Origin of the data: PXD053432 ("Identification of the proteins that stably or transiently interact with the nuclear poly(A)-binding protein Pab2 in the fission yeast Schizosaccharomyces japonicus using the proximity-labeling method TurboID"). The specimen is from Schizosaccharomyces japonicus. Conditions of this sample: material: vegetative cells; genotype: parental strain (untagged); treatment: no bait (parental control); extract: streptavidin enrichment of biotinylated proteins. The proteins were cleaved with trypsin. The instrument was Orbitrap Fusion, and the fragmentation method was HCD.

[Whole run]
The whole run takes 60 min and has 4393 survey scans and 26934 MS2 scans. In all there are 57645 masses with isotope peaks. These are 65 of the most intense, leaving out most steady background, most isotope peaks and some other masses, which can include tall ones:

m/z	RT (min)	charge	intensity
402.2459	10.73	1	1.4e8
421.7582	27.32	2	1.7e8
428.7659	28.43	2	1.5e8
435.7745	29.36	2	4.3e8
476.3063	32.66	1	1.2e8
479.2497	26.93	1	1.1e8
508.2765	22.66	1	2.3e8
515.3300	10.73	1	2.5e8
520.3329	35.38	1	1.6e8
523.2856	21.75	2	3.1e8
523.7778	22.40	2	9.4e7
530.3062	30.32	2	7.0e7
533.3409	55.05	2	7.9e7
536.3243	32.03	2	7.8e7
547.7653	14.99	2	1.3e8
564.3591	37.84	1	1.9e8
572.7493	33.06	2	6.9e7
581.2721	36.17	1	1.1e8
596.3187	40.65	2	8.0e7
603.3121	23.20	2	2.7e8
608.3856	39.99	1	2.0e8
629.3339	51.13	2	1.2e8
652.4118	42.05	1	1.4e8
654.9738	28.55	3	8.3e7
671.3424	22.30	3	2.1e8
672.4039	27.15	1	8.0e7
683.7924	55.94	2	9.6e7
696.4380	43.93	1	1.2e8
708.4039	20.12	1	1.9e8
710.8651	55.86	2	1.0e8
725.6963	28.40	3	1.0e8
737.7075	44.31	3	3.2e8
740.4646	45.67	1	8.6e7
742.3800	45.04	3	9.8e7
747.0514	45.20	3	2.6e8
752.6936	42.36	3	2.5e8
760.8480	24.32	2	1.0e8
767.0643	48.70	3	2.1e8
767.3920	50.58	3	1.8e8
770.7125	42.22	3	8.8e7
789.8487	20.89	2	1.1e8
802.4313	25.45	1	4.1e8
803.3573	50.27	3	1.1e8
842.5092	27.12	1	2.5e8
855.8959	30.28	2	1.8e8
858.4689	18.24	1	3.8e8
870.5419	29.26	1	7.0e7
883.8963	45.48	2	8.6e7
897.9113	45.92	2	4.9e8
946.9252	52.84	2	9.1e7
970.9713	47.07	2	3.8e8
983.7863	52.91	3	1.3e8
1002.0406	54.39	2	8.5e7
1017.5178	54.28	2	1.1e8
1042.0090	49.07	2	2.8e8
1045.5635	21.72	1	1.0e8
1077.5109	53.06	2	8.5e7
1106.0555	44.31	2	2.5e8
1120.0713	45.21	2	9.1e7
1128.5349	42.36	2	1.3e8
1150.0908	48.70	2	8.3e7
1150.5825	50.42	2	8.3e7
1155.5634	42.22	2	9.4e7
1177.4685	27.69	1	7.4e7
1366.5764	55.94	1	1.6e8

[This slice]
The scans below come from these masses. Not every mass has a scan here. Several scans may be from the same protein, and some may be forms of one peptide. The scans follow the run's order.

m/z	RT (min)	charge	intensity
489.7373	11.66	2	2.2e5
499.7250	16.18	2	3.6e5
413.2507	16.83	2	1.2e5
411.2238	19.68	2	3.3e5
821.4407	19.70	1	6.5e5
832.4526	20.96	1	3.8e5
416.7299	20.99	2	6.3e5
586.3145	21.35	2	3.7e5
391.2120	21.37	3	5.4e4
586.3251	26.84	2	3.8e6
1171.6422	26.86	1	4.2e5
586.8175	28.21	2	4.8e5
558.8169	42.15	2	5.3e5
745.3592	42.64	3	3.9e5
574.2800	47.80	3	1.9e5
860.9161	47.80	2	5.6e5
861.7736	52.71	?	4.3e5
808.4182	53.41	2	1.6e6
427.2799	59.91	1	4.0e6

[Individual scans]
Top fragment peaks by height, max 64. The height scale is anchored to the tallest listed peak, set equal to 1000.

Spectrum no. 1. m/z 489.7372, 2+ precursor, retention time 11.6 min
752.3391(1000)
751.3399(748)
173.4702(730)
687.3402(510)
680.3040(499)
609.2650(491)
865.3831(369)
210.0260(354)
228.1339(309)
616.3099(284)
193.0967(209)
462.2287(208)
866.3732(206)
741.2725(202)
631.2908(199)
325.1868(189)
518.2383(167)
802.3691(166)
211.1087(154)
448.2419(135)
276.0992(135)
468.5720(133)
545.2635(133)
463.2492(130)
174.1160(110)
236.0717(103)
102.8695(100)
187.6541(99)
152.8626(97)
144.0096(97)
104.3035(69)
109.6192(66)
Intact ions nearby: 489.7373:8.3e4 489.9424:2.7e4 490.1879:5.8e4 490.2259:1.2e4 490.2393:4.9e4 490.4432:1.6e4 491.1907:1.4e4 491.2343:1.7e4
Leading candidate: LNAAM[+15.9949]SEAR, 99%
From: S-adenosylmethionine synthase (sam1, B6K4U6)
Identified fragments: y4 at 462.2287; y5 at 609.2650; y6 at 680.3040; y7 at 751.3399; y8 at 865.3831; b2 at 228.1339; y5-CH4SO at 545.2635; y7-CH4SO at 687.3402; b2-NH3 at 211.1087

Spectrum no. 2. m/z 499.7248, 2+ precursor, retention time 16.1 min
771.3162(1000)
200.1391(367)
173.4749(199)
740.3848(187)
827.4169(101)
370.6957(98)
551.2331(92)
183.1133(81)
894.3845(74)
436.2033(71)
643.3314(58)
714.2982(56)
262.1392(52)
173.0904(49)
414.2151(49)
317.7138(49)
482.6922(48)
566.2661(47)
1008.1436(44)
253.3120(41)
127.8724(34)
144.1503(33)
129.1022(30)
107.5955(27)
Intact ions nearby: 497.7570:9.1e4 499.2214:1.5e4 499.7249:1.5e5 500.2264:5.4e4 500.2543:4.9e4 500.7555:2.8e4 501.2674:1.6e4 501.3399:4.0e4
Leading candidate: NIGYDSSDK, 99%
From: S-adenosylmethionine synthase (sam1, B6K4U6)
Identified fragments: y2 at 262.1392; y4 at 436.2033; y5 at 551.2331; y6 at 714.2982; y7 at 771.3162; y1-H2O at 129.1022; a2 at 200.1391

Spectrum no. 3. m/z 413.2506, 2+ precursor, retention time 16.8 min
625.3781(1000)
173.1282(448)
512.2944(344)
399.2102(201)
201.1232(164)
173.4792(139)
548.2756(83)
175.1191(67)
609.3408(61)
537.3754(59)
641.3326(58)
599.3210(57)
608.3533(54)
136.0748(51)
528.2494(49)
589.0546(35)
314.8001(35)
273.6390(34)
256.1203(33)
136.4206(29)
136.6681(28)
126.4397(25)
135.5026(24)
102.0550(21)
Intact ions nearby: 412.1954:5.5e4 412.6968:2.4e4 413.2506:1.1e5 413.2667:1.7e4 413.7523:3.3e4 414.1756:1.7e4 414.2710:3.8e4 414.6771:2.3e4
Leading candidate: TVLLSHR, 95%
From: S-adenosylmethionine synthase (sam1, B6K4U6)
Identified fragments: y1 at 175.1191; y3 at 399.2102; y4 at 512.2944; y5 at 625.3781; b2 at 201.1232; y5-NH3 at 608.3533; a2 at 173.1282

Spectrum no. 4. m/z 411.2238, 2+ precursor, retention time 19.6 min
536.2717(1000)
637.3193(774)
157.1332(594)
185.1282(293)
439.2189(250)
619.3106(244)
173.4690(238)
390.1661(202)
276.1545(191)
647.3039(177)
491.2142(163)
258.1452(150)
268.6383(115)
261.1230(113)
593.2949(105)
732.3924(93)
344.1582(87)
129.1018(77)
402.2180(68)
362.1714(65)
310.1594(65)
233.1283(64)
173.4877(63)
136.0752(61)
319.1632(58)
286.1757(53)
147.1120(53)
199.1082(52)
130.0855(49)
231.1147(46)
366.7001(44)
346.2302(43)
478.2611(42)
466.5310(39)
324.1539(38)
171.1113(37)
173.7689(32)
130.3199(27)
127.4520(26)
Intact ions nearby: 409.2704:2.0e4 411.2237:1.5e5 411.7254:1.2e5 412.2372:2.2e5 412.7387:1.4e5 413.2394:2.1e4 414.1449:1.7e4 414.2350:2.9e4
Leading candidate: ALTPYEK, 98%
From: 60S ribosomal protein L35 (rpl35, B6JWH3)
Identified fragments: y1 at 147.1120; y2 at 276.1545; y3 at 439.2189; y4 at 536.2717; y4^2+ at 268.6383; y5 at 637.3193; y5^2+ at 319.1632; b2 at 185.1282; b3 at 286.1757; y1-H2O at 129.1018; y1-NH3 at 130.0855; y2-H2O at 258.1452; y5-H2O at 619.3106; y5-H2O^2+ at 310.1594; y6-H2O at 732.3924; y6-H2O^2+ at 366.7001; a2 at 157.1332; prec-H2O^2+ at 402.2180; int(TP-CO) at 171.1113; int(TP) at 199.1082; int(PY-CO) at 233.1283; int(PY) at 261.1230; int(TPY-H2O) at 344.1582; int(TPY) at 362.1714; int(PYE) at 390.1661; int(TPYE) at 491.2142; Imm-Y at 136.0752

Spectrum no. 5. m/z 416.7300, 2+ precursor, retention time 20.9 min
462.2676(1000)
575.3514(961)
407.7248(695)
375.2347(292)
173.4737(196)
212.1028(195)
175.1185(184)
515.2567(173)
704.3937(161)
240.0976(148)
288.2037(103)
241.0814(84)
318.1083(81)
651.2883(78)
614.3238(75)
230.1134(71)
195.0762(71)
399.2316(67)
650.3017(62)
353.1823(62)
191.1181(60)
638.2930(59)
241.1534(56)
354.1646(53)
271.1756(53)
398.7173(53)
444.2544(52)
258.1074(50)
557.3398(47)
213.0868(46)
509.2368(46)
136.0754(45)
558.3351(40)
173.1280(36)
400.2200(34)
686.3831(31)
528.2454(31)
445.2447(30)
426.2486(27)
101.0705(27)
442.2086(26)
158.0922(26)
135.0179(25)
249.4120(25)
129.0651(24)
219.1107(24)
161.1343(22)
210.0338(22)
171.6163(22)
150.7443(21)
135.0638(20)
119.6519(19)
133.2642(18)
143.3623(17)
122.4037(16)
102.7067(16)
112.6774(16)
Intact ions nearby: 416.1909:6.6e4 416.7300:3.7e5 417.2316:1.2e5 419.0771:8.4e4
Leading candidate: QELSSLR, 99%
From: 60S ribosomal protein L35 (rpl35, B6JWH3)
Identified fragments: y1 at 175.1185; y2 at 288.2037; y3 at 375.2347; y4 at 462.2676; y5 at 575.3514; y6 at 704.3937; b2 at 258.1074; y1-NH3 at 158.0922; y2-NH3 at 271.1756; y4-H2O at 444.2544; y4-NH3 at 445.2447; y5-H2O at 557.3398; y6-H2O at 686.3831; b2-H2O at 240.0976; b2-NH3 at 241.0814; b3-H2O at 353.1823; b3-NH3 at 354.1646; a1 at 101.0705; a2 at 230.1134; prec-H2O^2+ at 407.7248

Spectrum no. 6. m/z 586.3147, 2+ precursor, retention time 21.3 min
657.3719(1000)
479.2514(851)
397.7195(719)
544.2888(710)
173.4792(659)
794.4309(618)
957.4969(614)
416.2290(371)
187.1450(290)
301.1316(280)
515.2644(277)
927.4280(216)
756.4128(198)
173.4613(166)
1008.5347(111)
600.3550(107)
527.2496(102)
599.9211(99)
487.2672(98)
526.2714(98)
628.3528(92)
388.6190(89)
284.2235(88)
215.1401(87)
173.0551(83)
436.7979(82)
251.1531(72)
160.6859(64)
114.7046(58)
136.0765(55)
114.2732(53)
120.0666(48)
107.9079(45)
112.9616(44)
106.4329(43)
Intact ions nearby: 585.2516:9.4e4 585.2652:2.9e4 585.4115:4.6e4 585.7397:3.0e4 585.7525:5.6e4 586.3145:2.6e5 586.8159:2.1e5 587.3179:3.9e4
Leading candidate: TIYHIQPSGR, 99%
From: S-adenosylmethionine synthase (sam1, B6K4U6)
Identified fragments: y4 at 416.2290; y5 at 544.2888; y6 at 657.3719; y7 at 794.4309; y7^2+ at 397.7195; y8 at 957.4969; y8^2+ at 479.2514; b2 at 215.1401; b4 at 515.2644; b5 at 628.3528; b6 at 756.4128; y5-H2O at 526.2714; a2 at 187.1450; a4 at 487.2672; a5 at 600.3550; int(HI) at 251.1531; int(YH) at 301.1316; Imm-Y at 136.0765

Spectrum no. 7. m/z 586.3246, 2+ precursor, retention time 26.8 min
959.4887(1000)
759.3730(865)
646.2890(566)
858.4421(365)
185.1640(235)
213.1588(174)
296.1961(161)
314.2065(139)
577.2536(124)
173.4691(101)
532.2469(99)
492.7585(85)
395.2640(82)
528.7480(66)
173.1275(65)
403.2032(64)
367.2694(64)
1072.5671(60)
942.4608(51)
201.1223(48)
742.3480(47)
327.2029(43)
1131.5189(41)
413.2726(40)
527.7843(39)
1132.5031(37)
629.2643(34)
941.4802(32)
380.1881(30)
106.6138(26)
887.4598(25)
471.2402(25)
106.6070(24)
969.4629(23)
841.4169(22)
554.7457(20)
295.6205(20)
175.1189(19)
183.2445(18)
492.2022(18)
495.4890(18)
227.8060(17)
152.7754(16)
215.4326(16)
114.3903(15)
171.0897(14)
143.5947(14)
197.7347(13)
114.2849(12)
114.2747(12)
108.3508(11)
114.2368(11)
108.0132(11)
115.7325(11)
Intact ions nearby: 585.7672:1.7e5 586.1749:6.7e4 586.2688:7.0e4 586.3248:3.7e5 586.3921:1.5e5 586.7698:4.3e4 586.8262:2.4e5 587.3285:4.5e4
Leading candidate: VLTVINENNR, 99%
From: 60S ribosomal protein L35 (rpl35, B6JWH3)
Identified fragments: y1 at 175.1189; y3 at 403.2032; y4 at 532.2469; y5 at 646.2890; y6 at 759.3730; y6^2+ at 380.1881; y7 at 858.4421; y8 at 959.4887; y9 at 1072.5671; b2 at 213.1588; b3 at 314.2065; b4 at 413.2726; y5-NH3 at 629.2643; y6-NH3 at 742.3480; y7-NH3 at 841.4169; y8-H2O at 941.4802; y8-NH3 at 942.4608; y8-H2O^2+ at 471.2402; y9-H2O^2+ at 527.7843; b3-H2O at 296.1961; b4-H2O at 395.2640; a2 at 185.1640; int(TV-CO) at 173.1275; int(TV) at 201.1223; int(VIN) at 327.2029

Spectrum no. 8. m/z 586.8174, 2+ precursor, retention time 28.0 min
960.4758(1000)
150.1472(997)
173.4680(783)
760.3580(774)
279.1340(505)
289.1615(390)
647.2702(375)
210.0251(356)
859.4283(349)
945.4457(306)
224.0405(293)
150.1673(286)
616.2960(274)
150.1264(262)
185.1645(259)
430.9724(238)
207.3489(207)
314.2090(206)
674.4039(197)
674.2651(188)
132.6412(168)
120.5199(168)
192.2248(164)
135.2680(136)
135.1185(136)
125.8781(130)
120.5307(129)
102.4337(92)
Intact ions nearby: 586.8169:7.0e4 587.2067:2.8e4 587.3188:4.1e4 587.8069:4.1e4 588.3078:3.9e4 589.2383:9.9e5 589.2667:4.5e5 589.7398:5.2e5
Relative to scan 7, this peptide measures about 0.99 Da heavier. The peaks in common include scan 7's b3. Shifted by that mass: scan 7's y5 to 647.2702, y6 to 760.3580, y7 to 859.4283, y8 to 960.4758.
Leading candidate: VLTVINEN[+0.9840]NR, 90%
From: 60S ribosomal protein L35 (rpl35, B6JWH3)
Identified fragments: y2 at 289.1615; y5 at 647.2702; y6 at 760.3580; y7 at 859.4283; y8 at 960.4758; b3 at 314.2090; a2 at 185.1645

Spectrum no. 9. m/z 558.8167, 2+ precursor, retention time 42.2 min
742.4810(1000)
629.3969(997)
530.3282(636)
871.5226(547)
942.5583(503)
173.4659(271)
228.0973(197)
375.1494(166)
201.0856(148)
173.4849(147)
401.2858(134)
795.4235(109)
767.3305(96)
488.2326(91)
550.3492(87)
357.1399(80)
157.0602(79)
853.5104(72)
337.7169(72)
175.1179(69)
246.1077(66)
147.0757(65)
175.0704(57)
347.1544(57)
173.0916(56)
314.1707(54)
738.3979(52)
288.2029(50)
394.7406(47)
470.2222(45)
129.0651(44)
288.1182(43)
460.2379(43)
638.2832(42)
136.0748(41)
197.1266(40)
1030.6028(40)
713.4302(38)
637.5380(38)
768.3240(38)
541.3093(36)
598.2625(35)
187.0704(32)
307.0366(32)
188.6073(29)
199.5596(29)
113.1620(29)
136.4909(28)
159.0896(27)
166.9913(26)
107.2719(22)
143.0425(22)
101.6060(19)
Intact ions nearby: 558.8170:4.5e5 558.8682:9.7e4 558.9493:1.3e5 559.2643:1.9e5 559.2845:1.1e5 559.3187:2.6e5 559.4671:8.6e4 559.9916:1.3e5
Leading candidate: SSAELVEIIR, 99%
From: S-adenosylmethionine synthase (sam1, B6K4U6)
Identified fragments: y1 at 175.1179; y2 at 288.2029; y3 at 401.2858; y4 at 530.3282; y5 at 629.3969; y6 at 742.4810; y7 at 871.5226; y8 at 942.5583; b2 at 175.0704; b3 at 246.1077; b4 at 375.1494; b5 at 488.2326; y7-H2O at 853.5104; b2-H2O at 157.0602; b3-H2O at 228.0973; b4-H2O at 357.1399; b5-H2O at 470.2222; a2 at 147.0757; a4 at 347.1544; a5 at 460.2379; int(AE-CO) at 173.0916; int(AE) at 201.0856; int(SAE) at 288.1182; int(AEL) at 314.1707

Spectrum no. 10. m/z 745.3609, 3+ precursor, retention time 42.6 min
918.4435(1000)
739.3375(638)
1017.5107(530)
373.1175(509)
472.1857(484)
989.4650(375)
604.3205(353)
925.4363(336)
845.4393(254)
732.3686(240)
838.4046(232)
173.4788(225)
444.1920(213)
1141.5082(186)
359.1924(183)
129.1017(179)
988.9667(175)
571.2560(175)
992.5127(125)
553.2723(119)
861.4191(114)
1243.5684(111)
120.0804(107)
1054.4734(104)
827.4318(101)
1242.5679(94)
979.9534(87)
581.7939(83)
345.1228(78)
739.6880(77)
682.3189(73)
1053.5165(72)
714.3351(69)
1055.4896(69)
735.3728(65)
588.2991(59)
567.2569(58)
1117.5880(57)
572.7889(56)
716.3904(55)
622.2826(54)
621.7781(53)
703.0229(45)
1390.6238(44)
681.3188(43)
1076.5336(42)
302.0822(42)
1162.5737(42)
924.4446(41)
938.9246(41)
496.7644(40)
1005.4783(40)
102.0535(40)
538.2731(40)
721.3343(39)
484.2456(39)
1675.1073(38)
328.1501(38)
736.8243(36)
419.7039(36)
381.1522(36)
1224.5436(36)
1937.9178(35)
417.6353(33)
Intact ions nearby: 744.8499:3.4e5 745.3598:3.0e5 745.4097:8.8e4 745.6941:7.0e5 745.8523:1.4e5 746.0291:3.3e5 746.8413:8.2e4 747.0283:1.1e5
Leading candidate: [+42.0106]-SKPETFLFTSESVGEGHPDK, 99%
From: S-adenosylmethionine synthase (sam1, B6K4U6)
Identified fragments: y3 at 359.1924; y5 at 553.2723; y6 at 682.3189; y7 at 739.3375; y8 at 838.4046; y8^2+ at 419.7039; y9 at 925.4363; y10 at 1054.4734; y11 at 1141.5082; y11^2+ at 571.2560; y12 at 1242.5679; y12^2+ at 621.7781; y18^2+ at 988.9667; b4 at 484.2456; b6 at 732.3686; b7 at 845.4393; b8 at 992.5127; b8^2+ at 496.7644; y1-H2O at 129.1017; y7-H2O at 721.3343; y12-H2O at 1224.5436; y18-H2O^2+ at 979.9534; b6-H2O at 714.3351; b7-H2O at 827.4318; b9-NH3 at 1076.5336; b9-H2O^2+ at 538.2731; b10-H2O at 1162.5737; b10-H2O^2+ at 581.7939; a1 at 102.0535; prec-NH3^3+ at 739.6880; int(PET) at 328.1501; int(GEGH) at 381.1522; int(PETFL) at 588.2991; int(PETFLF) at 735.3728; Imm-F at 120.0804; y12^2+ 13C at 622.2826; y18^2+ 13C at 989.4650; y12 13C at 1243.5684

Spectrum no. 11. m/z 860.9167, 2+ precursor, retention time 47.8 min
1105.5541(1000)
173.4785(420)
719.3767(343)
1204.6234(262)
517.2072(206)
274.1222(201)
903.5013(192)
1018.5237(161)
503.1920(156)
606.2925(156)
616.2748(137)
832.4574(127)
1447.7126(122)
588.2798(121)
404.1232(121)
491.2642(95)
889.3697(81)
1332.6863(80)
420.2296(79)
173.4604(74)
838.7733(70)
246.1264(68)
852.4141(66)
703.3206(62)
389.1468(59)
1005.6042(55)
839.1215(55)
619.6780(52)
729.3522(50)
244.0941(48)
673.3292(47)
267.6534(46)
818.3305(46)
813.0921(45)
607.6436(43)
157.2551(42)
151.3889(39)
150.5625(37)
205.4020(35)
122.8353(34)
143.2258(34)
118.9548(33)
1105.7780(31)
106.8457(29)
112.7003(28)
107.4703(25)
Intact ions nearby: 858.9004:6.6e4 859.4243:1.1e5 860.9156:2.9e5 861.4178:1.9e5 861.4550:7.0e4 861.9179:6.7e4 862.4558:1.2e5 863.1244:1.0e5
Leading candidate: IC[+57.0215]DQVSDAILDAC[+57.0215]LK, 99%
From: S-adenosylmethionine synthase (sam1, B6K4U6)
Identified fragments: y3 at 420.2296; y4 at 491.2642; y5 at 606.2925; y6 at 719.3767; y7 at 832.4574; y8 at 903.5013; y9 at 1018.5237; y10 at 1105.5541; y11 at 1204.6234; y12 at 1332.6863; y13 at 1447.7126; b2 at 274.1222; b3 at 389.1468; b4 at 517.2072; b5 at 616.2748; b7 at 818.3305; b8 at 889.3697; y5-H2O at 588.2798; a2 at 246.1264; prec-NH3^2+ at 852.4141; int(DQ) at 244.0941; int(C[+57.0215]DQ) at 404.1232; int(C[+57.0215]DQV) at 503.1920

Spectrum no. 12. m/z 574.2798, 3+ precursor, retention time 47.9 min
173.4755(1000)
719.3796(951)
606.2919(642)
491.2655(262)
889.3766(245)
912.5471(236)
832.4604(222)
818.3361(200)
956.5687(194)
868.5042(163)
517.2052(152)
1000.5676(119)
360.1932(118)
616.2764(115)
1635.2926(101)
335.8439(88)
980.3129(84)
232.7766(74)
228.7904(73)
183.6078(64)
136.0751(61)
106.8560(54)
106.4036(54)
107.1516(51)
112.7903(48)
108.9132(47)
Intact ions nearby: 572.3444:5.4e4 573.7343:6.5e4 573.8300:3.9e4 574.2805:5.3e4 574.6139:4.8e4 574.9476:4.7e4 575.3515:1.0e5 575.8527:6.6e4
The same neutral mass as scan 11, in a different charge state and at about the same time. The peaks in common include scan 11's b4, b5, b7, b8, y4, y5, y6 and y7.
Leading candidate: IC[+57.0215]DQVSDAILDAC[+57.0215]LK, 99%
From: S-adenosylmethionine synthase (sam1, B6K4U6)
Identified fragments: y4 at 491.2655; y5 at 606.2919; y6 at 719.3796; y6^2+ at 360.1932; y7 at 832.4604; b4 at 517.2052; b5 at 616.2764; b7 at 818.3361; b8 at 889.3766

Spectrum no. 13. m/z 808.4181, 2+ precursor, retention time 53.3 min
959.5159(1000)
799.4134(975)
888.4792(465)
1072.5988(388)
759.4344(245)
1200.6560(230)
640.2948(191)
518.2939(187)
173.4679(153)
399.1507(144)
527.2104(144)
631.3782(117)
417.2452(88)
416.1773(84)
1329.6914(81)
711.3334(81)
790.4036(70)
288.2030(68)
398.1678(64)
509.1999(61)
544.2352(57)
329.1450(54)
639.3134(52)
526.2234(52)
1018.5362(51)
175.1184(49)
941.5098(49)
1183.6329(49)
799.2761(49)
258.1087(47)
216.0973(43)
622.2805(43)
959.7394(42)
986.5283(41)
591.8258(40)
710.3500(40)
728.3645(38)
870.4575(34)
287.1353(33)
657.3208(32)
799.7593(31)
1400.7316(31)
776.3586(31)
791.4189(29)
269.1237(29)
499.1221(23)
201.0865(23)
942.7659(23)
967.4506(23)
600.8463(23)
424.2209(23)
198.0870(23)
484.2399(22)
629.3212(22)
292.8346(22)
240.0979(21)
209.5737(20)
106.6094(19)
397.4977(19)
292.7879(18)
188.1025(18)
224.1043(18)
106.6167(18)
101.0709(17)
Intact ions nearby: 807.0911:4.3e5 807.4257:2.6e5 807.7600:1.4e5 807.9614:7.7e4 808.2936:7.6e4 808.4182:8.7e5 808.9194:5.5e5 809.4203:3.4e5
Leading candidate: QSAEQLAEQLTELR, 99%
From: 60S ribosomal protein L35 (rpl35, B6JWH3)
Identified fragments: y1 at 175.1184; y2 at 288.2030; y3 at 417.2452; y4 at 518.2939; y5 at 631.3782; y6 at 759.4344; y7 at 888.4792; y8 at 959.5159; y9 at 1072.5988; y10 at 1200.6560; y11 at 1329.6914; y12 at 1400.7316; b2 at 216.0973; b3 at 287.1353; b4 at 416.1773; b5 at 544.2352; b6 at 657.3208; b7 at 728.3645; y7-H2O at 870.4575; y8-H2O at 941.5098; y10-NH3 at 1183.6329; y10-H2O^2+ at 591.8258; b2-H2O at 198.0870; b3-H2O at 269.1237; b4-H2O at 398.1678; b4-NH3 at 399.1507; b5-H2O at 526.2234; b5-NH3 at 527.2104; b6-H2O at 639.3134; b6-NH3 at 640.2948; b7-H2O at 710.3500; b7-NH3 at 711.3334; b9-H2O at 967.4506; a1 at 101.0709; a2 at 188.1025; a6 at 629.3212; prec-H2O^2+ at 799.4134; int(AE) at 201.0865; int(EQ-H2O) at 240.0979; int(EQ) at 258.1087; int(AEQ) at 329.1450

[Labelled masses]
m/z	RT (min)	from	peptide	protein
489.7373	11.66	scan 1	LNAAM[+15.9949]SEAR	sam1
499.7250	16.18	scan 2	NIGYDSSDK	sam1
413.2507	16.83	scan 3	TVLLSHR	sam1
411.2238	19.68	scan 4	ALTPYEK	rpl35
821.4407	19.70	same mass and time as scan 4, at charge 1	ALTPYEK	rpl35
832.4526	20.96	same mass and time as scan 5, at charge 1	QELSSLR	rpl35
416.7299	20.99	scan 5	QELSSLR	rpl35
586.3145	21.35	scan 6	TIYHIQPSGR	sam1
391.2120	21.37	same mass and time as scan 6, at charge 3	TIYHIQPSGR	sam1
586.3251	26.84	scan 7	VLTVINENNR	rpl35
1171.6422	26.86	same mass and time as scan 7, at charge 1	VLTVINENNR	rpl35
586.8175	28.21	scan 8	VLTVINEN[+0.9840]NR	rpl35
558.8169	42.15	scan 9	SSAELVEIIR	sam1
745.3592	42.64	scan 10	[+42.0106]-SKPETFLFTSESVGEGHPDK	sam1
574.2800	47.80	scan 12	IC[+57.0215]DQVSDAILDAC[+57.0215]LK	sam1
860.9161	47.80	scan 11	IC[+57.0215]DQVSDAILDAC[+57.0215]LK	sam1
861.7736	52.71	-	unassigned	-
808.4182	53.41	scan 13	QSAEQLAEQLTELR	rpl35
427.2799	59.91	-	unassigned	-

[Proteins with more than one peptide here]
- Scans 1, 2, 3, 6, 9, 10, 11 and 12: 7 peptides of S-adenosylmethionine synthase (sam1, B6K4U6). These scans cover residues 2-36, 78-86, 142-157, 229-238 and 330-339 of its 384 residues.
- Scans 4, 5, 7, 8 and 13: 4 peptides of 60S ribosomal protein L35 (rpl35, B6JWH3). These scans cover residues 11-31, 56-65 and 93-99 of its 122 residues.